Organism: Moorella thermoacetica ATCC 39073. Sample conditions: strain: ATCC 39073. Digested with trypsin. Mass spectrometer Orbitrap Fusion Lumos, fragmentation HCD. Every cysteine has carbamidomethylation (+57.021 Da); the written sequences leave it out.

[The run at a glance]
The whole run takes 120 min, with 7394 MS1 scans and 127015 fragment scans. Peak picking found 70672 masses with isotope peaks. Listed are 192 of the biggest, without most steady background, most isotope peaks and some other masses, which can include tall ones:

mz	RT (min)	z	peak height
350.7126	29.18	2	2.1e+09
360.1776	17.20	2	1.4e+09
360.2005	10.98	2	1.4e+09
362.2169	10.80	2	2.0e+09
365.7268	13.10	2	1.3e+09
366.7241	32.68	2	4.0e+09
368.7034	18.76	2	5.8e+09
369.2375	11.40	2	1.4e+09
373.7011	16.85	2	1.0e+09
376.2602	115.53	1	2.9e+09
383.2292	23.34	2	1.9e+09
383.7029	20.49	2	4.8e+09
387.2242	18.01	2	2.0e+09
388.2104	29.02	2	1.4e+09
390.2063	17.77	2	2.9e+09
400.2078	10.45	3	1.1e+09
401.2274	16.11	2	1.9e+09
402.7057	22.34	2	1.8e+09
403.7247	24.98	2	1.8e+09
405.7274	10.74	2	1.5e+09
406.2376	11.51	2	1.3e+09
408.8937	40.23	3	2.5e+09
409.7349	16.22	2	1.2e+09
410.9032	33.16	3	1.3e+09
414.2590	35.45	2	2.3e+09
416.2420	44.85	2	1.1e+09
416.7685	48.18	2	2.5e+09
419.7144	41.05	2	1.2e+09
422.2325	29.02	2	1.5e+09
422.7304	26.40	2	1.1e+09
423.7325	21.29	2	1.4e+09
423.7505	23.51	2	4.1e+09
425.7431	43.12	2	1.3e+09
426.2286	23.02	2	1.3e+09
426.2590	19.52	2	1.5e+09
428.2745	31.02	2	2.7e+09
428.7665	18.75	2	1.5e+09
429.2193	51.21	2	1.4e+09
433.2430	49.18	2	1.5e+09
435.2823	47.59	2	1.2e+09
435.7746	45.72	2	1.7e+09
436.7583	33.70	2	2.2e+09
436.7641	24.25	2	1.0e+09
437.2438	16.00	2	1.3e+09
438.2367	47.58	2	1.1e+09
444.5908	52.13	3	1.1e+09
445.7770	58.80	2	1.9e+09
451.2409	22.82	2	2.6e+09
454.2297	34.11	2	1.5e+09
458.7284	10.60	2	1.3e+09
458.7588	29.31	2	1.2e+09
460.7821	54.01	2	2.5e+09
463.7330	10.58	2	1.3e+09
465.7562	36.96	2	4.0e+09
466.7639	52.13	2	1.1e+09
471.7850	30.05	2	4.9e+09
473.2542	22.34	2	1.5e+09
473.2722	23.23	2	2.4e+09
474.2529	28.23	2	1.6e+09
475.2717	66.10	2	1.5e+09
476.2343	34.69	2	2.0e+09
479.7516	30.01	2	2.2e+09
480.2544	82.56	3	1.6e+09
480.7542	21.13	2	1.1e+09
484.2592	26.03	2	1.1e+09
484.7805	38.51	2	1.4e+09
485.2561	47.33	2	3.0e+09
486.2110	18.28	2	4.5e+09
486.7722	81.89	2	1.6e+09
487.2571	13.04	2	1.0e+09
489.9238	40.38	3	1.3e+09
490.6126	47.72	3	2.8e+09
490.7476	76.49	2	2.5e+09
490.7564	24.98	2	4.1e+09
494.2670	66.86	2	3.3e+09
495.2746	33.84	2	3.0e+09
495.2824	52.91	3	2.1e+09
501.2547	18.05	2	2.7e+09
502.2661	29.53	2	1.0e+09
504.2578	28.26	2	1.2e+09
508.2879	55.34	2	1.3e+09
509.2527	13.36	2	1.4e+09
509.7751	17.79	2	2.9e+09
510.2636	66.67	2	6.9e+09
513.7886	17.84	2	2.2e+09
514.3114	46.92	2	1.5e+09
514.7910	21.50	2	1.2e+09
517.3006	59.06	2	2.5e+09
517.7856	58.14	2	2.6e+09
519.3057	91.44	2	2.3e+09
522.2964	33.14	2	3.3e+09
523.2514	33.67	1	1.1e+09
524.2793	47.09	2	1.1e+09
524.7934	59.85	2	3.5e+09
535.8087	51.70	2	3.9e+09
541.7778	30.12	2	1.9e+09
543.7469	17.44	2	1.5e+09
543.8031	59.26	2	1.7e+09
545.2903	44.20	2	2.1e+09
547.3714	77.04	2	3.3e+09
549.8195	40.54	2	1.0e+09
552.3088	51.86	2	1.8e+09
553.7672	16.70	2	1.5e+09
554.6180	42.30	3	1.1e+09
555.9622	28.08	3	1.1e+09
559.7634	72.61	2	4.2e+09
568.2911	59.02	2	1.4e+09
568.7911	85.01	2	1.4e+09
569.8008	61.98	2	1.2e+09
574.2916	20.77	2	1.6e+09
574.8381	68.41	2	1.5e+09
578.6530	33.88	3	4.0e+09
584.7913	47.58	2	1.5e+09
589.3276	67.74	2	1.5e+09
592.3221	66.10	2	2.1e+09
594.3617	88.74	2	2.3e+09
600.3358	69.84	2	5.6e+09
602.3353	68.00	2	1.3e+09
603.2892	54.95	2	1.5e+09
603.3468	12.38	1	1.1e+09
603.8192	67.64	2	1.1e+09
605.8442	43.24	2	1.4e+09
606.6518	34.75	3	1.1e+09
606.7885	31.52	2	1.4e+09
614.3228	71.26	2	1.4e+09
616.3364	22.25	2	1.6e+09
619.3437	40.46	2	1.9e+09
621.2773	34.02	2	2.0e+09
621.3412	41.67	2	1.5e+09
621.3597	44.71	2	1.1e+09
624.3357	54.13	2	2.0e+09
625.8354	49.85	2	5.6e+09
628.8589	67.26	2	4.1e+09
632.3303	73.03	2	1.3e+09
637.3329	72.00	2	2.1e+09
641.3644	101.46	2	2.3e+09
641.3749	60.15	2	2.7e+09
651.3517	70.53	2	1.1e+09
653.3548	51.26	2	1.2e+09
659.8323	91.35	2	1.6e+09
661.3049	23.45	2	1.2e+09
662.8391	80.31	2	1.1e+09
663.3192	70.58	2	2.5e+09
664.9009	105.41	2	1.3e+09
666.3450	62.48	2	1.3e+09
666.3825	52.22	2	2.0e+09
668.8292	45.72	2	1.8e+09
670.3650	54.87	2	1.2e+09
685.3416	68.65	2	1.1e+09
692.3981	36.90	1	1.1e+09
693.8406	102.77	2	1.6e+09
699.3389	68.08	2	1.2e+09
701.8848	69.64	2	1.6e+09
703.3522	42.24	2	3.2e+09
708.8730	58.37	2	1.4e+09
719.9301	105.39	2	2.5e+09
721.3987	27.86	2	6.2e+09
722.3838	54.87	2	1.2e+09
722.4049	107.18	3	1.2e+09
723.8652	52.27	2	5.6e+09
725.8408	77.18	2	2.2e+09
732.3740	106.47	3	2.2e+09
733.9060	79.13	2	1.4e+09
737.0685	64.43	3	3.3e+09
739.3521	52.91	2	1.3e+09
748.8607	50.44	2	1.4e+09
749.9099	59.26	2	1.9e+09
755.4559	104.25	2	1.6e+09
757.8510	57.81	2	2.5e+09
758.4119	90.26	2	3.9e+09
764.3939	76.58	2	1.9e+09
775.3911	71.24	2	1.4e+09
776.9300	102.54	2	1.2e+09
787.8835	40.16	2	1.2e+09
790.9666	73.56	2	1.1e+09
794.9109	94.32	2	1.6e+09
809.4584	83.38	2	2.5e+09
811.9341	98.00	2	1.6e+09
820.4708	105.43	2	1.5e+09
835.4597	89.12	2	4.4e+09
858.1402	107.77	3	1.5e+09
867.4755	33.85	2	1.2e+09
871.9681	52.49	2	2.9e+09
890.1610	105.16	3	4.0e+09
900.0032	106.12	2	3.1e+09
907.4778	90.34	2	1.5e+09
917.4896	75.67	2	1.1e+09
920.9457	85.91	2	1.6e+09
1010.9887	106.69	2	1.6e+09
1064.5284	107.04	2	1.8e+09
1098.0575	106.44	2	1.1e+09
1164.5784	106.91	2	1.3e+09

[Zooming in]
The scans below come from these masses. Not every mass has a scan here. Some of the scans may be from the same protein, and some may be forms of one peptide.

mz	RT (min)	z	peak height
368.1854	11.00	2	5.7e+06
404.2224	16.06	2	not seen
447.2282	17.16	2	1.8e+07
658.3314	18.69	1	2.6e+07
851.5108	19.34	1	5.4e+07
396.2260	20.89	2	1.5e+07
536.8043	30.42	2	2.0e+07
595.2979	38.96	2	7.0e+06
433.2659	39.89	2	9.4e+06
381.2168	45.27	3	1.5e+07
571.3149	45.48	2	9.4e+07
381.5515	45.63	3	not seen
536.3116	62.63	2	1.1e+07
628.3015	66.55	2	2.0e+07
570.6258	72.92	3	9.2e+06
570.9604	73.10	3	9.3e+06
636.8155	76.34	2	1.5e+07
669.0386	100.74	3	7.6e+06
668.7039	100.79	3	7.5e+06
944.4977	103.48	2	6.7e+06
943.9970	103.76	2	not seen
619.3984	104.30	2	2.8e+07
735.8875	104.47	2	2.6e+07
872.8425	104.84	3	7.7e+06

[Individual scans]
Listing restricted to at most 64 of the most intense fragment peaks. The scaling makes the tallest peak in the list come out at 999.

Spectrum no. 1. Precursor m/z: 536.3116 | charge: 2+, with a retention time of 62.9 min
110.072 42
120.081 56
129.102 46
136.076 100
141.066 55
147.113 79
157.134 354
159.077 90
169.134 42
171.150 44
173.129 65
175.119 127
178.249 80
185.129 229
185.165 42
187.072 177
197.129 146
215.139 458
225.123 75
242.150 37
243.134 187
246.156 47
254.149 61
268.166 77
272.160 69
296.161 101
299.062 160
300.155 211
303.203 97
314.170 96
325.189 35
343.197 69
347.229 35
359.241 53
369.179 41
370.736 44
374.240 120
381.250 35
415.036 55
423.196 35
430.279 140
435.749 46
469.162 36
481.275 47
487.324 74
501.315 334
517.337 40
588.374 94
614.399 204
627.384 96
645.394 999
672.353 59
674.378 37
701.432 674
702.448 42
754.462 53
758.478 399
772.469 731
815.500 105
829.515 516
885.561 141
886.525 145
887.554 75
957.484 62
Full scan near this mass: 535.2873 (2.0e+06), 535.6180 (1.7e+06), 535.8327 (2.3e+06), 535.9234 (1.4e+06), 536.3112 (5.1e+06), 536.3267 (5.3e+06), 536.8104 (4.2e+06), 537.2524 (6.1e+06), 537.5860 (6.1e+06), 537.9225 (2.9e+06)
Ions assigned: y(1) = 175.119; y(2) = 246.156; y(3) = 359.241; y(4) = 430.279; y(5) = 501.315; y(6) = 614.399; y(7) = 701.432; y(8) = 772.469; y(9) = 885.561; b(2) = 187.072; b(3) = 300.155; y(8)-H2O = 754.462; a(2) = 159.077; a(3) = 272.160; int EIA-H2O = 296.161; int EIA = 314.170; int ASLA = 343.197
Interpretation: GEIASLAAIAR (99%)
Source protein: UDP-N-acetylmuramoyl-tripeptide--D-alanyl-D-alanine ligase (murF, Q2RK83)

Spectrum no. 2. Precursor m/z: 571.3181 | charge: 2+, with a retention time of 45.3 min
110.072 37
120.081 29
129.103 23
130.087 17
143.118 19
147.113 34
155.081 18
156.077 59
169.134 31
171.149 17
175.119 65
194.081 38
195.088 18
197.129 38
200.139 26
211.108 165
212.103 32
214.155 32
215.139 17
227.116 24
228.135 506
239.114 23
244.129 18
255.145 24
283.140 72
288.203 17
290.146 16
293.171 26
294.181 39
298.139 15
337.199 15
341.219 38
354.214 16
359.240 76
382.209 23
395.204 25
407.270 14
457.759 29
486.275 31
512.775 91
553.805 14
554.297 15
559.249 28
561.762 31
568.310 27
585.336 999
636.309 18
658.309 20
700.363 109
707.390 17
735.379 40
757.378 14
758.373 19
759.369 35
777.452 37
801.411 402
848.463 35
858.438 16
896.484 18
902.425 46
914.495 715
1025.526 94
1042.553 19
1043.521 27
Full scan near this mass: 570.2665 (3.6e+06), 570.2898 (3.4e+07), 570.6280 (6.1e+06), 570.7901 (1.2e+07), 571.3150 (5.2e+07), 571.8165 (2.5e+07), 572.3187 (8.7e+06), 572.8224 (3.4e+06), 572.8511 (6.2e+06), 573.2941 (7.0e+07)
Ions assigned: y(1) = 175.119; y(2) = 288.203; y(3) = 359.240; y(5) = 585.336; y(5)^2+ = 293.171; y(6) = 700.363; y(7) = 801.411; y(8) = 914.495; y(9) = 1042.553; b(2) = 228.135; b(3) = 341.219; y(5)-NH3 = 568.310; y(8)-H2O = 896.484; y(9)-NH3 = 1025.526; y(9)-H2O^2+ = 512.775; b(2)-NH3 = 211.108; a(2) = 200.139; int IT-H2O = 197.129; int IT = 215.139; int PEA = 298.139
Interpretation: VQITDPEALR (90%)
Source protein: Alanine--tRNA ligase (alaS, Q2RHZ3)
Probable co-eluting peptide: GLGHGDVVLFK/2 at m/z 571.32, with y(1) = 147.113; y(2) = 294.181; b(7) = 636.309; b(8) = 735.379; y(7) = 777.452; b(9) = 848.463

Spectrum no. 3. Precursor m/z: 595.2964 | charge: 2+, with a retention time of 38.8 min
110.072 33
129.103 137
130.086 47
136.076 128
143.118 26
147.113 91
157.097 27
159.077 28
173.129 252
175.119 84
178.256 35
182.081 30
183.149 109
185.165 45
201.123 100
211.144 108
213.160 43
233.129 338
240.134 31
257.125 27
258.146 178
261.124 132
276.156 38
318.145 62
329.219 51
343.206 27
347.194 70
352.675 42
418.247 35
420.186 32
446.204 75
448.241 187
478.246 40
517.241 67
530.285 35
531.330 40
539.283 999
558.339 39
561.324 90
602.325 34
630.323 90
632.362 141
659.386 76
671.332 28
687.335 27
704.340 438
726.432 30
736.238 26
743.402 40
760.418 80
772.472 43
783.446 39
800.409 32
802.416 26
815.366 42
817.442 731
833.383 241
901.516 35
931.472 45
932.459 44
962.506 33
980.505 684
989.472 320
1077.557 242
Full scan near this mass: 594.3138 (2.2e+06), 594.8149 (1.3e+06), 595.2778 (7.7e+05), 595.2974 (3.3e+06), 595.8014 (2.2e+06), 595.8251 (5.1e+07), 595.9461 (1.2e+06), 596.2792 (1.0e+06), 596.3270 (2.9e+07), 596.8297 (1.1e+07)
Ions assigned: y(1) = 175.119; y(4) = 478.246; y(6) = 704.340; y(6)^2+ = 352.675; y(7) = 833.383; y(8) = 932.459; y(9) = 989.472; b(2) = 201.123; b(3) = 258.146; y(7)-H2O = 815.366; b(3)-H2O = 240.134; a(2) = 173.129
Interpretation: SLGVEPETMAR (99%)
Source protein: UDP-N-acetylmuramoyl-tripeptide--D-alanyl-D-alanine ligase (murF, Q2RK83)

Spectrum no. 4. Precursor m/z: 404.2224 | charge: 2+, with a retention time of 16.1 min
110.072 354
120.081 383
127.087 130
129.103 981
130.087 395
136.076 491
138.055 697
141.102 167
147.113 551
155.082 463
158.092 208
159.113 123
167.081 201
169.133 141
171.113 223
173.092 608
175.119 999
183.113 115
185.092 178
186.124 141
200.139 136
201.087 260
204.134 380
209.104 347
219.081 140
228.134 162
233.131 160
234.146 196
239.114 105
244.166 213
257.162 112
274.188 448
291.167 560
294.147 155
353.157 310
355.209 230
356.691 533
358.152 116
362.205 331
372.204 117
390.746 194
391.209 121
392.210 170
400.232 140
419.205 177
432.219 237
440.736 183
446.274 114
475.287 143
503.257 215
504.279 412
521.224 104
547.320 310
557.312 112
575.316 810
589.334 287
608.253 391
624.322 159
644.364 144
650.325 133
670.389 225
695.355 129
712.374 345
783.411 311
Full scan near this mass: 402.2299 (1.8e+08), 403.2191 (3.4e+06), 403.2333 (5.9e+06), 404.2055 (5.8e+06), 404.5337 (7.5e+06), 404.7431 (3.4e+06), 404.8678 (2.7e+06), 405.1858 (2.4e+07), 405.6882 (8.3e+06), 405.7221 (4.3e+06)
Ions assigned: y(1) = 175.119; y(2) = 274.188; y(4) = 446.274; y(5) = 547.320; y(1)-NH3 = 158.092; y(2)-NH3 = 257.162; a(2) = 233.131
Interpretation: M(+15.99)LTATVR (90%)
Source protein: UDP-N-acetylmuramoyl-tripeptide--D-alanyl-D-alanine ligase (murF, Q2RK83)
Probable co-eluting peptide: AEMPAHATEVR/3 at m/z 404.53, with b(2) = 201.087; y(4) = 504.279; y(5) = 575.316; y(6) = 712.374; y(7) = 783.411

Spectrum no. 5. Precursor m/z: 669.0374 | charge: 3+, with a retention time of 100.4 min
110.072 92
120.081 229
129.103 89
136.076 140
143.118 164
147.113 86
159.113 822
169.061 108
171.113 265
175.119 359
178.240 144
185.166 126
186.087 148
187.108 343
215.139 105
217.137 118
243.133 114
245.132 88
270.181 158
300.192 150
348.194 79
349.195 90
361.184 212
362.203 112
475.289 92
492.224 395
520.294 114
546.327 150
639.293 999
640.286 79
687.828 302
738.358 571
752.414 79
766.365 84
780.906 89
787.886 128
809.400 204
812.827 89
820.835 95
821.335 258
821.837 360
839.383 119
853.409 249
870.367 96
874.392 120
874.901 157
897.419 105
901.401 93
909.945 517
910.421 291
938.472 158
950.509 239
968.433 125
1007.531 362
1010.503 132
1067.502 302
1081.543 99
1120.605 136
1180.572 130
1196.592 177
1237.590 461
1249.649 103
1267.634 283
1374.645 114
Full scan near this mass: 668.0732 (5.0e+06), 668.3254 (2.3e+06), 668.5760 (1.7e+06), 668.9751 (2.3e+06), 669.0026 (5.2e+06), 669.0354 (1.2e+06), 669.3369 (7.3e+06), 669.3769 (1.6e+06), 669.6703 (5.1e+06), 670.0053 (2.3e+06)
Ions assigned: y(1) = 175.119; y(8) = 950.509; y(9) = 1007.531; y(10) = 1120.605; y(11) = 1249.649; b(2) = 171.113; b(3) = 270.181; a(2) = 143.118; imm H = 110.072
Interpretation: VAVLGAMLELGPAEVELHR as its M+1 isotope (90%)
Source protein: UDP-N-acetylmuramoyl-tripeptide--D-alanyl-D-alanine ligase (murF, Q2RK83)

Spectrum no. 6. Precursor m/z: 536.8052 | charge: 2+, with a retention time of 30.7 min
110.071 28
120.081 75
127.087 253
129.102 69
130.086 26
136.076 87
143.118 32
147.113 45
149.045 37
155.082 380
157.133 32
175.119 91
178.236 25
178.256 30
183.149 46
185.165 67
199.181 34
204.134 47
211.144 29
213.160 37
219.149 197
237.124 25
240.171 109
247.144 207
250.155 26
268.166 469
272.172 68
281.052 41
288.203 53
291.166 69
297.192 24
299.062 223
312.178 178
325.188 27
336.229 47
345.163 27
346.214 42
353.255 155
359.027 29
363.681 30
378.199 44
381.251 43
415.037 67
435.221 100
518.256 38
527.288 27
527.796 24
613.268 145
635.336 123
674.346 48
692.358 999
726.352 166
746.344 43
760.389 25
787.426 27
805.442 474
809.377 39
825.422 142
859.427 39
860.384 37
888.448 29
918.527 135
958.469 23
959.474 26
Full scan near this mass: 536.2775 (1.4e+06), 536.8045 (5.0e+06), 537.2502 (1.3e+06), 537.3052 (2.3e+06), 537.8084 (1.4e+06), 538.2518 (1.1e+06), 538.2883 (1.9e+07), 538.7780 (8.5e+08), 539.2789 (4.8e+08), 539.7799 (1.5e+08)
Ions assigned: y(1) = 147.113; y(2) = 204.134; y(3) = 291.166; y(4) = 378.199; y(5) = 435.221; y(7) = 635.336; y(8) = 692.358; y(9) = 805.442; y(10) = 918.527; b(2) = 155.082; b(3) = 268.166; b(4) = 381.251; y(1)-H2O = 129.102; y(1)-NH3 = 130.086; y(6)-H2O = 518.256; y(8)-H2O = 674.346; y(9)-H2O = 787.426; b(3)-H2O = 250.155; a(2) = 127.087; a(3) = 240.171; a(4) = 353.255; precursor-H2O^2+ = 527.796; int PL-CO = 183.149; int PL = 211.144
Interpretation: GPLIGVTGSSGK (99%)
Source protein: UDP-N-acetylmuramoyl-tripeptide--D-alanyl-D-alanine ligase (murF, Q2RK83)

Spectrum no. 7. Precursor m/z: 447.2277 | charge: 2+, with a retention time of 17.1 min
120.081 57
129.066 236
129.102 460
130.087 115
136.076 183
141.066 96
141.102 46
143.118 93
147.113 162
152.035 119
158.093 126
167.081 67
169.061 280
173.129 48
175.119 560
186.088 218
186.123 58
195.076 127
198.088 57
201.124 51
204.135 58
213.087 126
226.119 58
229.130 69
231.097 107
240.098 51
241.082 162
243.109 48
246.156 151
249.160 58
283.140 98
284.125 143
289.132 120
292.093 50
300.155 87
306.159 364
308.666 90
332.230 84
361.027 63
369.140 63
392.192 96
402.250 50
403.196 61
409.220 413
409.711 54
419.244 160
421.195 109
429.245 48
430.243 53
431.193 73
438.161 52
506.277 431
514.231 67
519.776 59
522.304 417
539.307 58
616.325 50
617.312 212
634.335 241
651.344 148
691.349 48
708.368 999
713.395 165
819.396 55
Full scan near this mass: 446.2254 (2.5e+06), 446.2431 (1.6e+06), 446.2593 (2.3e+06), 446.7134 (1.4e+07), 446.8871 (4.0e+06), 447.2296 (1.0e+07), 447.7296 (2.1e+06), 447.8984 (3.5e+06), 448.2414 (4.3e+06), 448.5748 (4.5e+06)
Ions assigned: y(1) = 175.119; y(2) = 246.156; y(3) = 409.220; y(4) = 522.304; y(5) = 651.344; y(6) = 708.368; b(2) = 186.088; b(3) = 243.109; y(2)-NH3 = 229.130; y(3)-NH3 = 392.192; y(7)-NH3 = 819.396; y(7)-H2O^2+ = 409.711; b(2)-NH3 = 169.061; a(2) = 158.093; int GEI = 300.155; imm Y = 136.076
Interpretation: GQGEIYAR (99%)
Source protein: UDP-N-acetylmuramoyl-tripeptide--D-alanyl-D-alanine ligase (murF, Q2RK83)

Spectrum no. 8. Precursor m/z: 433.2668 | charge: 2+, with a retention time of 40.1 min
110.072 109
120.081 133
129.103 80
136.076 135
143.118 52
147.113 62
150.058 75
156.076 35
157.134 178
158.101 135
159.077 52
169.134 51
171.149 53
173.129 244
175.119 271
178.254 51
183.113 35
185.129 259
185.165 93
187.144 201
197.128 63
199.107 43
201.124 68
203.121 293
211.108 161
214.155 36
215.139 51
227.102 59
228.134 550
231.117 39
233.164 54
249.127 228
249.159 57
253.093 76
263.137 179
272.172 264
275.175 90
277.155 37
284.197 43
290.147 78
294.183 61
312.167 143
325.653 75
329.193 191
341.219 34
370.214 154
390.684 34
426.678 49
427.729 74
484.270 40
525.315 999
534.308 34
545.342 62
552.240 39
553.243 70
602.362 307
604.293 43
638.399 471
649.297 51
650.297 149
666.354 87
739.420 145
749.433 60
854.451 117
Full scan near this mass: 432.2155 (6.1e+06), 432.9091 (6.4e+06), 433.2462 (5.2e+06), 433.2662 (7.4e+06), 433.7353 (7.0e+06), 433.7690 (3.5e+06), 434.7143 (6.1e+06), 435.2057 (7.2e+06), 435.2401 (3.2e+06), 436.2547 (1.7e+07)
Ions assigned: y(1) = 175.119; y(3) = 329.193; y(5) = 525.315; y(6) = 638.399; b(2) = 228.134; b(3) = 341.219; y(3)-NH3 = 312.167; y(7)-NH3 = 749.433; b(2)-NH3 = 211.108; int PVP = 294.183
Interpretation: VQLPVPGR (98%)
Source protein: UDP-N-acetylmuramoyl-tripeptide--D-alanyl-D-alanine ligase (murF, Q2RK83)
Probable co-eluting peptide: MVVIDHGGLVTR/3 at m/z 432.91, with b(2) = 231.117; y(5) = 545.342; y(6) = 602.362; y(7) = 739.420; y(8) = 854.451

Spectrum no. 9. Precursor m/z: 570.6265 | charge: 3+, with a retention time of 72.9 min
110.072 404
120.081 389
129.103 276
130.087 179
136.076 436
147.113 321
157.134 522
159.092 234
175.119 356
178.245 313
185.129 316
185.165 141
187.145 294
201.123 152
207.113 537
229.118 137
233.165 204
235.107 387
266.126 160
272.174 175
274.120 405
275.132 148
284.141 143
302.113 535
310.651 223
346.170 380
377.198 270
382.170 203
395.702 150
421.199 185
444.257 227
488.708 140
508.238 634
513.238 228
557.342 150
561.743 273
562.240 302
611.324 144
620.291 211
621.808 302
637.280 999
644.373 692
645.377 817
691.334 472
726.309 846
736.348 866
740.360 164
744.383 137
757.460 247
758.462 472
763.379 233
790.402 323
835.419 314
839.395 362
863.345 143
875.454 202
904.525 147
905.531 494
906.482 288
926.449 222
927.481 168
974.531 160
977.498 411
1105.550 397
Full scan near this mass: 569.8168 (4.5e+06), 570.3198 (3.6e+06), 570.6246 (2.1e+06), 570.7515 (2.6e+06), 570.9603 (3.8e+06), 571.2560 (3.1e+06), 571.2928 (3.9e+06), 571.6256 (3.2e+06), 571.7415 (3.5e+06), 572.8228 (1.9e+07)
Ions assigned: y(1) = 175.119; y(3) = 377.198; y(4) = 508.238; y(5) = 637.280; y(6) = 736.348; y(7) = 835.419; y(9) = 977.498; y(10) = 1105.550; y(11)^2+ = 621.808; y(13)^2+ = 763.379; b(2) = 185.129; b(8) = 875.454; b(9) = 974.531; a(2) = 157.134; int PWH = 421.199; int PWHQA = 620.291; int PWHQAA = 691.334; imm H = 110.072; imm W = 159.092
Interpretation: LAPWHQAAVVEMAMR (99%)
Source protein: UDP-N-acetylmuramoyl-tripeptide--D-alanyl-D-alanine ligase (murF, Q2RK83)
Probable co-eluting peptide: AYFISLTAPR/2 at m/z 569.82, with b(2) = 235.107; y(2) = 272.174; y(4) = 444.257; y(5) = 557.342; y(6) = 644.373; y(7) = 757.460; y(8) = 904.525

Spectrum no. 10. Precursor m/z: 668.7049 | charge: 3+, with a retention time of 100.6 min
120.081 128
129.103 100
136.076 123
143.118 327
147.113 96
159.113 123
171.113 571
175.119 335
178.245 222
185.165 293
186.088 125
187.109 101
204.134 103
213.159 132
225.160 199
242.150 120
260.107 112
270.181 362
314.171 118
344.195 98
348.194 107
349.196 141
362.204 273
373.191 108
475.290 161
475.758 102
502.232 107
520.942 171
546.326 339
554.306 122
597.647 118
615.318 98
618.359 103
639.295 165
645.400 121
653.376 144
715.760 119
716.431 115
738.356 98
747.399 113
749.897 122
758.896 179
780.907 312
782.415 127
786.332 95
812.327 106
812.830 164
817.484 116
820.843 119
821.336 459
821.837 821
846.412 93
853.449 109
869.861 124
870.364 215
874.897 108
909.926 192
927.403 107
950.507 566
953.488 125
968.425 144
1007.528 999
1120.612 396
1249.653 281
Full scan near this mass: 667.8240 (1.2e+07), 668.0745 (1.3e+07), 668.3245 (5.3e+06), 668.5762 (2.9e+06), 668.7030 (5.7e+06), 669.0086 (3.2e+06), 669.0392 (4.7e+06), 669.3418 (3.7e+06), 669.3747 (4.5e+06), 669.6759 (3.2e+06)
Ions assigned: y(1) = 175.119; y(4) = 554.306; y(5) = 653.376; y(6) = 782.415; y(7) = 853.449; y(8) = 950.507; y(8)^2+ = 475.758; y(9) = 1007.528; y(10) = 1120.612; y(11) = 1249.653; y(13)^2+ = 747.399; b(2) = 171.113; b(3) = 270.181; a(2) = 143.118; int LGA = 242.150; int GAM = 260.107; int LGAM = 373.191
Interpretation: VAVLGAMLELGPAEVELHR (99%)
Source protein: UDP-N-acetylmuramoyl-tripeptide--D-alanyl-D-alanine ligase (murF, Q2RK83)

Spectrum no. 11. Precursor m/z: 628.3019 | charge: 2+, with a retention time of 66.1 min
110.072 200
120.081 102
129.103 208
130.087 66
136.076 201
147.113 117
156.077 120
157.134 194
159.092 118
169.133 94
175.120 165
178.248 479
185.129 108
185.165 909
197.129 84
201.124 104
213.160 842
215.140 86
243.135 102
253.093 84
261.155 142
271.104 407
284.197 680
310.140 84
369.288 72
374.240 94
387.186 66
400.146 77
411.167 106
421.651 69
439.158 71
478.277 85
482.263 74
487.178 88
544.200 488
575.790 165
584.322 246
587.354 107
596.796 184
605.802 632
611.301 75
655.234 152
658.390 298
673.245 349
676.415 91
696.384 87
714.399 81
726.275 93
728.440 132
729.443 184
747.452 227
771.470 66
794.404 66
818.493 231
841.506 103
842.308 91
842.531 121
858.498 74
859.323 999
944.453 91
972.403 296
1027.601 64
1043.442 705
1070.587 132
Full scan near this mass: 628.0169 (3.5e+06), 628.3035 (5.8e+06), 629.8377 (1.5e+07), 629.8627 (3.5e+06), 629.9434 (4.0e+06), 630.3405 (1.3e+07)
Ions assigned: y(2) = 271.104; y(3) = 400.146; y(4) = 487.178; y(5) = 544.200; y(6) = 673.245; y(7) = 859.323; y(8) = 972.403; y(9) = 1043.442; b(2) = 213.160; b(3) = 284.197; y(2)-H2O = 253.093; y(6)-H2O = 655.234; a(2) = 185.165; int LA-CO = 157.134; int LA = 185.129; imm H = 110.072; imm W = 159.092
Interpretation: VLAIWEGSEHD (99%)
Source protein: UDP-N-acetylmuramoyl-tripeptide--D-alanyl-D-alanine ligase (murF, Q2RK83)
Probable co-eluting peptide: DADHAAALFGLR/2 at m/z 628.82, with y(1) = 175.120; b(4) = 439.158; y(6) = 676.415; y(7) = 747.452; y(8) = 818.493

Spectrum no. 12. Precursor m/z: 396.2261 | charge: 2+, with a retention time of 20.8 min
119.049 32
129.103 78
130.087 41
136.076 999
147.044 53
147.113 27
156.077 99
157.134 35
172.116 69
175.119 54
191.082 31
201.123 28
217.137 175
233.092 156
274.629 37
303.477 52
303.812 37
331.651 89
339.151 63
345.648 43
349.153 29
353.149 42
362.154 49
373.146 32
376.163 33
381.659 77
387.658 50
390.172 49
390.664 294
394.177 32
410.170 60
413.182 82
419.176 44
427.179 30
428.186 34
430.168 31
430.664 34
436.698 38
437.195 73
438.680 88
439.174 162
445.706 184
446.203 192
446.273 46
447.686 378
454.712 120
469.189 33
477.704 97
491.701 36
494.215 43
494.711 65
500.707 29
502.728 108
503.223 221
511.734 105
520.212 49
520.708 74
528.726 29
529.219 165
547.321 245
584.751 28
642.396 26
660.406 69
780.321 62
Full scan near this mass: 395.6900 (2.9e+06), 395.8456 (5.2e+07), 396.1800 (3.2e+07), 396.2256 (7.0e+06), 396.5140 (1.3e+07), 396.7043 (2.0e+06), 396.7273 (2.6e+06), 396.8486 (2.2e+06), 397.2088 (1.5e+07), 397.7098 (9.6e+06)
Against scan 4, this peptide measures about 15.99 Da lighter. Shared peaks include scan 4's y(1), y(4) and y(5).
Ions assigned: y(1) = 175.119; y(4) = 446.273; y(5) = 547.321; y(6) = 660.406; y(6)-H2O = 642.396; a(2) = 217.137
Interpretation: MLTATVR (90%)
Source protein: UDP-N-acetylmuramoyl-tripeptide--D-alanyl-D-alanine ligase (murF, Q2RK83)

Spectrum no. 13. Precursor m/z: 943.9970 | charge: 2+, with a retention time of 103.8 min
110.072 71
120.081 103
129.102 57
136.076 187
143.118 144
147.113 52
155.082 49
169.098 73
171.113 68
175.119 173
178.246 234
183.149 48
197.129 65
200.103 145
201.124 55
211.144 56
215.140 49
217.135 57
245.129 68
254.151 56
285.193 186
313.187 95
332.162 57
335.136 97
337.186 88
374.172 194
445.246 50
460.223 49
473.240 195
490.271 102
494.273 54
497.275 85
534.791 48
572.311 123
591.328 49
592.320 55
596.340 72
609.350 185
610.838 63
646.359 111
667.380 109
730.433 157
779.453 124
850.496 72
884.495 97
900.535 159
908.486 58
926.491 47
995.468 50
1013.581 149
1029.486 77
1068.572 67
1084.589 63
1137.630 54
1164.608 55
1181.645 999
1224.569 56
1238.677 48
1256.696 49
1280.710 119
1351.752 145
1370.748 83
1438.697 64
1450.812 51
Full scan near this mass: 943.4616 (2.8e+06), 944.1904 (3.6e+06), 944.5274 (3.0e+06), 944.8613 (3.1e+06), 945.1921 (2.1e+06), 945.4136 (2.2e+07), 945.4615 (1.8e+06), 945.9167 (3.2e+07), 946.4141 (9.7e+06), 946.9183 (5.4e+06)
Ions assigned: y(1) = 175.119; y(6) = 730.433; y(8) = 900.535; y(11) = 1256.696; y(12) = 1370.748; a(2) = 171.113; imm F = 120.081
Interpretation: TPGNFNNEIGLPMTLLR (90%)
Source protein: UDP-N-acetylmuramoyl-tripeptide--D-alanyl-D-alanine ligase (murF, Q2RK83)
Probable co-eluting peptide: AAGIPFEVVPGVTAAVAVPAYAGIPVTHR/3 at m/z 944.19, with b(3) = 200.103; b(4) = 313.187; y(5) = 609.350; y(7) = 779.453; y(8) = 850.496; b(9) = 884.495; y(10) = 1084.589; b(12) = 1137.630; y(11) = 1181.645; b(13) = 1238.677; y(12) = 1280.710; y(13) = 1351.752; y(14) = 1450.812

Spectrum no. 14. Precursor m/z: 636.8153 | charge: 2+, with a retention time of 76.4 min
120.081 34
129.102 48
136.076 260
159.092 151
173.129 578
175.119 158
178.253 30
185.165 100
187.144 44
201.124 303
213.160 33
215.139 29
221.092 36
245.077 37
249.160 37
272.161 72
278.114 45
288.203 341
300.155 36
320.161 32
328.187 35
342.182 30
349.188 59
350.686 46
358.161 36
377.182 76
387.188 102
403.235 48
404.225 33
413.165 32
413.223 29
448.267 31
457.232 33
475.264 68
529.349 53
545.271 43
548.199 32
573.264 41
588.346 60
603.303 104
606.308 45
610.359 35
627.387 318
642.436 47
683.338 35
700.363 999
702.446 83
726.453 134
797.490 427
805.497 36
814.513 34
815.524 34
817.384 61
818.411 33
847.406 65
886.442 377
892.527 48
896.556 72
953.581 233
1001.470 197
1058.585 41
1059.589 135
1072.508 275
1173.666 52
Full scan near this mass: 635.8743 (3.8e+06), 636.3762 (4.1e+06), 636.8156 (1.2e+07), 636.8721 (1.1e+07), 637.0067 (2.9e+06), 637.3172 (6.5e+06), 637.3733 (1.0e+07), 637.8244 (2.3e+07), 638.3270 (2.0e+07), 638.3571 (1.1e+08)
Ions assigned: y(1) = 175.119; y(2) = 288.203; y(3) = 403.235; y(6) = 700.363; y(6)^2+ = 350.686; y(7) = 886.442; y(8) = 1001.470; y(9) = 1072.508; b(2) = 201.124; b(3) = 272.161; b(4) = 387.188; b(5) = 573.264; y(6)-NH3 = 683.338; a(2) = 173.129; a(5) = 545.271; int ED = 245.077; int LAD = 300.155; int EDL = 358.161; int PAED = 413.165; imm W = 159.092
Interpretation: SLADWPAEDLR (99%)
Source protein: UDP-N-acetylmuramoyl-tripeptide--D-alanyl-D-alanine ligase (murF, Q2RK83)
Probable co-eluting peptide: LVDEILLAGTAR/2 at m/z 635.87, with b(2) = 213.160; b(3) = 328.187; y(4) = 404.225; b(4) = 457.232; y(5) = 475.264; y(6) = 588.346; y(8) = 814.513; y(10) = 1058.585

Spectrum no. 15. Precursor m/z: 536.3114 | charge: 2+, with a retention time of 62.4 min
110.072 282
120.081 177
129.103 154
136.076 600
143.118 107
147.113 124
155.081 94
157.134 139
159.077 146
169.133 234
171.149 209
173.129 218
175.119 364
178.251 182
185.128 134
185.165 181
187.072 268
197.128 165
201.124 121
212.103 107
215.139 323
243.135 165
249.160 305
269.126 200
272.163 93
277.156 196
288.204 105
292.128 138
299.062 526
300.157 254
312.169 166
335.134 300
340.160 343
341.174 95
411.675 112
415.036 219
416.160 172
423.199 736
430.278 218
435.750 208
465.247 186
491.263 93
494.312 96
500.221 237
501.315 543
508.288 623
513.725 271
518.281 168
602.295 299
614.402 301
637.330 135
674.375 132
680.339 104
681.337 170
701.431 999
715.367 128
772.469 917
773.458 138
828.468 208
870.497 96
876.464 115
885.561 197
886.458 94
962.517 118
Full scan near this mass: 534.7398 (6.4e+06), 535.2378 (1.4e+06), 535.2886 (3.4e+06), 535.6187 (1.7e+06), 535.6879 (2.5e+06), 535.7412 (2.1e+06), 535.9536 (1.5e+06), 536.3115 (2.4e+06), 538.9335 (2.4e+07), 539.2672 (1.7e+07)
Same precursor as scan 1. Shared peaks include that scan's b(3), y(1), y(4), y(5), y(6), y(7), y(8) and y(9).
Ions assigned: y(1) = 175.119; y(4) = 430.278; y(5) = 501.315; y(6) = 614.402; y(7) = 701.431; y(8) = 772.469; y(9) = 885.561; b(2) = 187.072; b(3) = 300.157; a(2) = 159.077; a(3) = 272.163
Interpretation: GEIASLAAIAR (99%)
Source protein: UDP-N-acetylmuramoyl-tripeptide--D-alanyl-D-alanine ligase (murF, Q2RK83)

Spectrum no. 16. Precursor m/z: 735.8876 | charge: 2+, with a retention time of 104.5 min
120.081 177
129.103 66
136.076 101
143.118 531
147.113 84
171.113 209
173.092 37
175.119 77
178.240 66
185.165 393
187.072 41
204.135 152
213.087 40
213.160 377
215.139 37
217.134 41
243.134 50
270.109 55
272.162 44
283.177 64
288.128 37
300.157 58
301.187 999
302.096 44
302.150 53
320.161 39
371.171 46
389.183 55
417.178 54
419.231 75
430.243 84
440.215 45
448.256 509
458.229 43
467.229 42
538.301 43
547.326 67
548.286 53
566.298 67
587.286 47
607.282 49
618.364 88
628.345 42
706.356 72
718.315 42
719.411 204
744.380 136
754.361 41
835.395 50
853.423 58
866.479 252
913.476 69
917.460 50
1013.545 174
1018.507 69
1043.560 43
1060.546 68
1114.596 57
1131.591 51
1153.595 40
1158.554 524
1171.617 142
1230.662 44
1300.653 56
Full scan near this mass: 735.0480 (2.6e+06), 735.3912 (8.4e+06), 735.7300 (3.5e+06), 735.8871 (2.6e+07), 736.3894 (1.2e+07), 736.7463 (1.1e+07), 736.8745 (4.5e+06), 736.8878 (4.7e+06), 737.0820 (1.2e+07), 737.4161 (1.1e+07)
Ions assigned: y(1) = 147.113; y(2) = 204.135; y(3) = 301.187; y(4) = 448.256; y(5) = 547.326; y(6) = 618.364; y(7) = 719.411; y(8) = 866.479; y(9) = 1013.545; y(10) = 1114.596; y(11) = 1171.617; y(12) = 1300.653; b(2) = 171.113; b(3) = 300.157; b(5) = 458.229; y(1)-H2O = 129.103; y(3)-H2O = 283.177; y(4)-H2O = 430.243; b(5)-H2O = 440.215; b(6)-H2O = 587.286; b(8)-H2O = 835.395; a(2) = 143.118; a(3) = 272.162; int TA = 173.092; int EG = 187.072; int LE-CO = 215.139; int LE = 243.134; int FPG = 302.150; int FTA = 320.161; int FTAV = 419.231; int FFTA = 467.229; imm F = 120.081
Interpretation: GLEGTFFTAVFPGK (99%)
Source protein: UDP-N-acetylmuramoyl-tripeptide--D-alanyl-D-alanine ligase (murF, Q2RK83)

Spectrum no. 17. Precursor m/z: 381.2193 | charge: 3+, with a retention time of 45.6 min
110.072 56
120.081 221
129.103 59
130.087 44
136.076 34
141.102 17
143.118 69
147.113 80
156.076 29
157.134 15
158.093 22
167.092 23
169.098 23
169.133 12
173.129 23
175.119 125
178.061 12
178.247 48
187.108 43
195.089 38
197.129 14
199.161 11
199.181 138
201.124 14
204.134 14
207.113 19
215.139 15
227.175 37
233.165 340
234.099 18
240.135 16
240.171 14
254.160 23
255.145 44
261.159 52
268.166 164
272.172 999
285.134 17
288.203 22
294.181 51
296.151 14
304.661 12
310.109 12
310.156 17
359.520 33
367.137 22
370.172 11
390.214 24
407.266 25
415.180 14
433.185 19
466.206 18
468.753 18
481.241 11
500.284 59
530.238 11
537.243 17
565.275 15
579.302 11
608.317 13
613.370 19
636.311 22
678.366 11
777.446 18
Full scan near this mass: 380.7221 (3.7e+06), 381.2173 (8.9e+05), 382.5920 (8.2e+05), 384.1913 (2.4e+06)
Ions assigned: y(1) = 147.113; y(2) = 294.181; y(3) = 407.266; y(3)^2+ = 204.134; y(7) = 777.446; b(6) = 537.243; b(7) = 636.311; y(1)-H2O = 129.103; y(1)-NH3 = 130.087; a(2) = 143.118; a(7) = 608.317; imm H = 110.072; imm F = 120.081
Interpretation: GLGHGDVVLFK (98%)
Source protein: UDP-N-acetylmuramoyl-tripeptide--D-alanyl-D-alanine ligase (murF, Q2RK83)

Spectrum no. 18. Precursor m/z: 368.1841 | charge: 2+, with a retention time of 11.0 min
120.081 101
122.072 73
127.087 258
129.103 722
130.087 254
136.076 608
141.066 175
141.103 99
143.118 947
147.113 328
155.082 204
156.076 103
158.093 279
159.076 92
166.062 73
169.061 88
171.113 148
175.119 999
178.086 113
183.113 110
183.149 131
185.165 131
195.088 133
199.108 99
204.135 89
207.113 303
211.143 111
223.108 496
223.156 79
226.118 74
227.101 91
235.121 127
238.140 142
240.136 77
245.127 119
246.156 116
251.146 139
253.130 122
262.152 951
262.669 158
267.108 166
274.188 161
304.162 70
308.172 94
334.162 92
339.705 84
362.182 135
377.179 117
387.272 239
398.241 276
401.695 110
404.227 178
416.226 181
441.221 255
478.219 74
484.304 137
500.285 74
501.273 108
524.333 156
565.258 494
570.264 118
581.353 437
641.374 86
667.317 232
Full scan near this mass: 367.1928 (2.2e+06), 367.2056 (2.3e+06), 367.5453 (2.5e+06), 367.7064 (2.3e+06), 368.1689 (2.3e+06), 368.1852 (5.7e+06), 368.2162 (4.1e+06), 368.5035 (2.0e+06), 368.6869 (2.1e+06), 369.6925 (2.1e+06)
Ions assigned: y(1) = 175.119; y(2) = 262.152; y(3) = 377.179; y(5) = 565.258; b(2) = 171.113; y(1)-NH3 = 158.093; y(2)-NH3 = 245.127; b(3)-H2O = 240.136; a(2) = 143.118
Interpretation: GLSTDSR (99%)
Source protein: UDP-N-acetylmuramoyl-tripeptide--D-alanyl-D-alanine ligase (murF, Q2RK83)

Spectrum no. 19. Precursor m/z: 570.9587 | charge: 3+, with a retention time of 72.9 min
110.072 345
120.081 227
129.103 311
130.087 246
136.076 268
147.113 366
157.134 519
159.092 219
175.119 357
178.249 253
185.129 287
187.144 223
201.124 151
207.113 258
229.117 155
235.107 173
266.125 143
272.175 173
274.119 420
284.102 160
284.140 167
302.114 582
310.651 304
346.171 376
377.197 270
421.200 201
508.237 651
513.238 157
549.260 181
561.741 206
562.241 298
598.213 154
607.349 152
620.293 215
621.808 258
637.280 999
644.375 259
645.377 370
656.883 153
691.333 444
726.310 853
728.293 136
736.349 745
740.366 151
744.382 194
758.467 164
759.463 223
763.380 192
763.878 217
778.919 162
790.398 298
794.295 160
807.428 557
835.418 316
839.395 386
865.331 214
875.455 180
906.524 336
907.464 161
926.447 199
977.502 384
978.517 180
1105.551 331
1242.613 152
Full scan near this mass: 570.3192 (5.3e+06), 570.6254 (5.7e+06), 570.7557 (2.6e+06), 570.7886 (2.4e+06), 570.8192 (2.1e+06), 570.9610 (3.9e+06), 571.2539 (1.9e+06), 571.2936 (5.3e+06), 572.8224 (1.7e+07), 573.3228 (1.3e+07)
Ions assigned: y(1) = 175.119; y(3) = 377.197; y(4) = 508.237; y(5) = 637.280; y(6) = 736.349; y(7) = 835.418; y(9) = 977.502; y(10) = 1105.551; y(11) = 1242.613; y(11)^2+ = 621.808; y(13)^2+ = 763.380; b(2) = 185.129; b(8) = 875.455; a(2) = 157.134; int PWH = 421.200; int PWHQ = 549.260; int PWHQA = 620.293; int PWHQAA = 691.333; imm H = 110.072; imm W = 159.092; y(13)^2+ M+1 = 763.878
Interpretation: LAPWHQAAVVEMAMR as its M+1 isotope (99%)
Source protein: UDP-N-acetylmuramoyl-tripeptide--D-alanyl-D-alanine ligase (murF, Q2RK83)

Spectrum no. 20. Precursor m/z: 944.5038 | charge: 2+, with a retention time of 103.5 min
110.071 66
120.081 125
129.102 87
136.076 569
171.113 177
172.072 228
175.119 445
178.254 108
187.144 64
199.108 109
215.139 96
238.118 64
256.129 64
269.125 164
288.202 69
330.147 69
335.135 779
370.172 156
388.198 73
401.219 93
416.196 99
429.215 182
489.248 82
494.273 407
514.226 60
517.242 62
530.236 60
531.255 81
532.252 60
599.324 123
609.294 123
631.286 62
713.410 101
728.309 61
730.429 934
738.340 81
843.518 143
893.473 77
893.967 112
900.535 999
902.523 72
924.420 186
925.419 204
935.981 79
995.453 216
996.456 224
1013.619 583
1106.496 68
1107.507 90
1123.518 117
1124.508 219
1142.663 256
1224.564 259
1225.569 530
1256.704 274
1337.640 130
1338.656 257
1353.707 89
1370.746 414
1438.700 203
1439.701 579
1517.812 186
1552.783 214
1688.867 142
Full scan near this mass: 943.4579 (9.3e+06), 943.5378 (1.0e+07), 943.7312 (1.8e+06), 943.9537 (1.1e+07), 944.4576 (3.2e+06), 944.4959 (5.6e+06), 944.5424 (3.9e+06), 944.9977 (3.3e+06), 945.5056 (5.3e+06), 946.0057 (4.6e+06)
Ions assigned: y(1) = 175.119; y(2) = 288.202; y(6) = 730.429; y(7) = 843.518; y(8) = 900.535; y(9) = 1013.619; y(10) = 1142.663; y(11) = 1256.704; y(12) = 1370.746; y(13) = 1517.812; y(15) = 1688.867; y(16)^2+ = 893.473; b(2) = 199.108; b(3) = 256.129; b(4) = 370.172; b(5) = 517.242; b(6) = 631.286; b(3)-H2O = 238.118; a(2) = 171.113; a(5) = 489.248; int GN = 172.072; int TL-CO = 187.144; int TL = 215.139; int PGN = 269.125; int PMT = 330.147; int PGNF = 416.196; int PGNFN = 530.236; imm F = 120.081; y(16)^2+ M+1 = 893.967
Interpretation: TPGNFNNEIGLPMTLLR as its M+1 isotope (90%)
Source protein: UDP-N-acetylmuramoyl-tripeptide--D-alanyl-D-alanine ligase (murF, Q2RK83)

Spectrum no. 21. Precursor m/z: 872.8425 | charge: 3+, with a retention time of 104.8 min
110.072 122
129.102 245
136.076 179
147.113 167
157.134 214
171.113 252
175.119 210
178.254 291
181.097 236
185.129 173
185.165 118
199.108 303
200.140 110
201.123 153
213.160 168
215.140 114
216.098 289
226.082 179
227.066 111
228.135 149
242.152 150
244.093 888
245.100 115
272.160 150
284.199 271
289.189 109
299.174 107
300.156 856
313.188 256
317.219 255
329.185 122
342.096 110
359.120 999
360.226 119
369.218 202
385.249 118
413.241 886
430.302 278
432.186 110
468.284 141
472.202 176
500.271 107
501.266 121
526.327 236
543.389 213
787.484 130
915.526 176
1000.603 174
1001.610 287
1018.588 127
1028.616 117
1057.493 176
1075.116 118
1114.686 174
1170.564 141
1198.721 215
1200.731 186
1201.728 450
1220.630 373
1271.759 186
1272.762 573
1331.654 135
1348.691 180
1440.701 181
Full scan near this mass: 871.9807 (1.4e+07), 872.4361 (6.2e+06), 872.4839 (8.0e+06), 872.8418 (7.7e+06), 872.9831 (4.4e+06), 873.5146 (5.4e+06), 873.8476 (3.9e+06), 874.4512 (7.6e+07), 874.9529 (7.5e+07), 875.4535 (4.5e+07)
Ions assigned: y(1) = 147.113; y(3) = 289.189; y(4) = 360.226; y(10) = 915.526; y(11) = 1028.616; y(13) = 1198.721; y(21)^2+ = 1018.588; y(22)^2+ = 1075.116; b(2) = 199.108; b(4) = 369.218; b(5) = 468.284; y(1)-H2O = 129.102; y(2)-H2O = 200.140; y(2)-NH3 = 201.123; y(3)-NH3 = 272.160; y(25)-H2O^2+ = 1200.731; b(2)-H2O = 181.097; a(2) = 171.113; a(3) = 284.199; imm H = 110.072
Interpretation: PTIGVITNIGTTHLGLLGSIANIAAAK (90%)
Source protein: UDP-N-acetylmuramoyl-tripeptide--D-alanyl-D-alanine ligase (murF, Q2RK83)

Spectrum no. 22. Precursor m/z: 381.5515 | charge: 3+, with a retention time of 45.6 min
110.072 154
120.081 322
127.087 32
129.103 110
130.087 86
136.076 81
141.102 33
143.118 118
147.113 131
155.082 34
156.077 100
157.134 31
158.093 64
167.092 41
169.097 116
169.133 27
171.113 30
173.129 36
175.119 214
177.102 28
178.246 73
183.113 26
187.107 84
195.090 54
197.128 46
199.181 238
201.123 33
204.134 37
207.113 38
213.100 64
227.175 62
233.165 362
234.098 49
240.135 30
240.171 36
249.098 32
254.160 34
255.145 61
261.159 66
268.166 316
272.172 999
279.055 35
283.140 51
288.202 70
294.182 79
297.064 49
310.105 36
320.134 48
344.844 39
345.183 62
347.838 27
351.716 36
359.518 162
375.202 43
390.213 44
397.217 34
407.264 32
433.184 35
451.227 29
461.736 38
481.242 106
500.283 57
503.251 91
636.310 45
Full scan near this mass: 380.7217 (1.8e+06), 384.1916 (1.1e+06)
Ions assigned: y(1) = 147.113; y(2) = 294.182; y(3) = 407.264; y(3)^2+ = 204.134; b(2) = 171.113; b(7) = 636.310; y(1)-H2O = 129.103; y(1)-NH3 = 130.087; y(6)-H2O^2+ = 351.716; a(2) = 143.118; imm H = 110.072; imm F = 120.081
Interpretation: GLGHGDVVLFK as its M+1 isotope (45%)
Source protein: UDP-N-acetylmuramoyl-tripeptide--D-alanyl-D-alanine ligase (murF, Q2RK83), if the peptide is right

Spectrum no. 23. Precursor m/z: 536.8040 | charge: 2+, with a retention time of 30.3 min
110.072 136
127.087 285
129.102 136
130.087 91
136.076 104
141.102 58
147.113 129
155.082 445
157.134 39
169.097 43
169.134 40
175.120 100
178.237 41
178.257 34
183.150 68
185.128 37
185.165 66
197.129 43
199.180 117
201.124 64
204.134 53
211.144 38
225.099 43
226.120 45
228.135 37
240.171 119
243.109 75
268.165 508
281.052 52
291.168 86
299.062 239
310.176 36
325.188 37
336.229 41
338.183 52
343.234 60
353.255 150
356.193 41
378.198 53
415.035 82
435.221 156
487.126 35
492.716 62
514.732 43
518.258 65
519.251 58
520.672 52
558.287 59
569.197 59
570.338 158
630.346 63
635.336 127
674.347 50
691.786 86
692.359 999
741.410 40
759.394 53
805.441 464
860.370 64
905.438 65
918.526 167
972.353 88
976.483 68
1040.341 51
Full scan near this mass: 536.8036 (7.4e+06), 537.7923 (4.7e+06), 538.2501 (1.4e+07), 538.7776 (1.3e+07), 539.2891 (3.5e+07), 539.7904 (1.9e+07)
Same precursor as scan 6 and at about the same time. Shared peaks include that scan's y(2), y(3), y(4), y(5), y(7), y(8), y(9) and y(10).
Ions assigned: y(1) = 147.113; y(2) = 204.134; y(3) = 291.168; y(4) = 378.198; y(5) = 435.221; y(7) = 635.336; y(8) = 692.359; y(9) = 805.441; y(10) = 918.526; b(2) = 155.082; b(3) = 268.165; y(1)-H2O = 129.102; y(1)-NH3 = 130.087; y(6)-H2O = 518.258; y(8)-H2O = 674.347; a(2) = 127.087; a(3) = 240.171; int PL-CO = 183.150; int VT = 201.124; int PL = 211.144
Interpretation: GPLIGVTGSSGK (99%)
Source protein: UDP-N-acetylmuramoyl-tripeptide--D-alanyl-D-alanine ligase (murF, Q2RK83)

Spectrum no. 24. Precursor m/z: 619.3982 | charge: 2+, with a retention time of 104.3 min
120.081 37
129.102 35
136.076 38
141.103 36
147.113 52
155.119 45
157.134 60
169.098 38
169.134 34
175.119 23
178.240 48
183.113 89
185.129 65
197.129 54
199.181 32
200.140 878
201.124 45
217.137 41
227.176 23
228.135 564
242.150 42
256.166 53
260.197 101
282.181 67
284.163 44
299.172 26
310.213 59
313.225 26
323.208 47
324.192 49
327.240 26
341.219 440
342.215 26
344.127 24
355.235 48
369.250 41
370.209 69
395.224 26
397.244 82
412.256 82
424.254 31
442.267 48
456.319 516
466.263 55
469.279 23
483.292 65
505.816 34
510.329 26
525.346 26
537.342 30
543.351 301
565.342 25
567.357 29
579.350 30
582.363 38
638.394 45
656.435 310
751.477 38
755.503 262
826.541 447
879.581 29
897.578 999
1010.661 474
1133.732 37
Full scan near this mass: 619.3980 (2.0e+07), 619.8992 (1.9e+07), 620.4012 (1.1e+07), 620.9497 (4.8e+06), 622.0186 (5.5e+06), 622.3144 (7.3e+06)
Ions assigned: y(1) = 147.113; y(2) = 260.197; y(4) = 456.319; y(5) = 543.351; y(6) = 656.435; y(7) = 755.503; y(8) = 826.541; y(9) = 897.578; y(10) = 1010.661; b(2) = 228.135; b(3) = 341.219; b(4) = 412.256; b(5) = 483.292; b(6) = 582.363; y(1)-H2O = 129.102; y(5)-H2O = 525.346; y(7)-H2O^2+ = 369.250; b(3)-H2O = 323.208; b(3)-NH3 = 324.192; b(5)-NH3 = 466.263; a(2) = 200.140; a(3) = 313.225; int IA-CO = 157.134; int PV-CO = 169.134; int LS-H2O = 183.113; int IA = 185.129; int PV = 197.129; int LI-CO = 199.181; int LS = 201.124; int LI = 227.176; int AAV = 242.150; int IAA = 256.166; int SPV = 284.163; int PVL = 310.213; int IAAV = 355.235; int VLSP = 397.244
Interpretation: NLIAAVLSPVLK (99%)
Source protein: UDP-N-acetylmuramoyl-tripeptide--D-alanyl-D-alanine ligase (murF, Q2RK83)

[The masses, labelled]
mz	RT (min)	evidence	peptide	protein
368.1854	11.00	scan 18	GLSTDSR	murF
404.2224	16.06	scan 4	M(+15.99)LTATVR	murF
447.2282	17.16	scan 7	GQGEIYAR	murF
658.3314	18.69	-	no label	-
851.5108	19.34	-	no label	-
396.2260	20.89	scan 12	MLTATVR	murF
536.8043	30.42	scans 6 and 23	GPLIGVTGSSGK	murF
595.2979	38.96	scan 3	SLGVEPETMAR	murF
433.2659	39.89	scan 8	VQLPVPGR	murF
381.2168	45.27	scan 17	GLGHGDVVLFK	murF
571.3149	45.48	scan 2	VQITDPEALR	alaS
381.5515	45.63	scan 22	GLGHGDVVLFK as its M+1 isotope (only a guess)	murF, if the peptide is right
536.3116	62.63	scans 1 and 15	GEIASLAAIAR	murF
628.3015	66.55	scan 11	VLAIWEGSEHD	murF
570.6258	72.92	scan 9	LAPWHQAAVVEMAMR	murF
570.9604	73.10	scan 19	LAPWHQAAVVEMAMR as its M+1 isotope	murF
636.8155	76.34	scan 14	SLADWPAEDLR	murF
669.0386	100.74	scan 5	VAVLGAMLELGPAEVELHR as its M+1 isotope	murF
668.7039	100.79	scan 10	VAVLGAMLELGPAEVELHR	murF
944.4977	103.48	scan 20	TPGNFNNEIGLPMTLLR as its M+1 isotope	murF
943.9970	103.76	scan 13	TPGNFNNEIGLPMTLLR	murF
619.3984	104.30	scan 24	NLIAAVLSPVLK	murF
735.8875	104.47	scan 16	GLEGTFFTAVFPGK	murF
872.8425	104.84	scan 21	PTIGVITNIGTTHLGLLGSIANIAAAK	murF

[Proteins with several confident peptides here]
- Scans 1, 3, 4, 5, 6, 7, 8, 9, 10, 11, 12, 13, 14, 15, 16, 17, 18, 19, 20, 21, 23 and 24: 16 peptides of UDP-N-acetylmuramoyl-tripeptide--D-alanyl-D-alanine ligase (murF, Q2RK83). These scans cover residues 1-7, 28-34, 110-121, 126-137, 141-172, 175-212, 252-259, 265-278, 282-289, 304-325, 364-382, 435-445 and 455-465 of its 465 residues. Scan 22 may belong here too.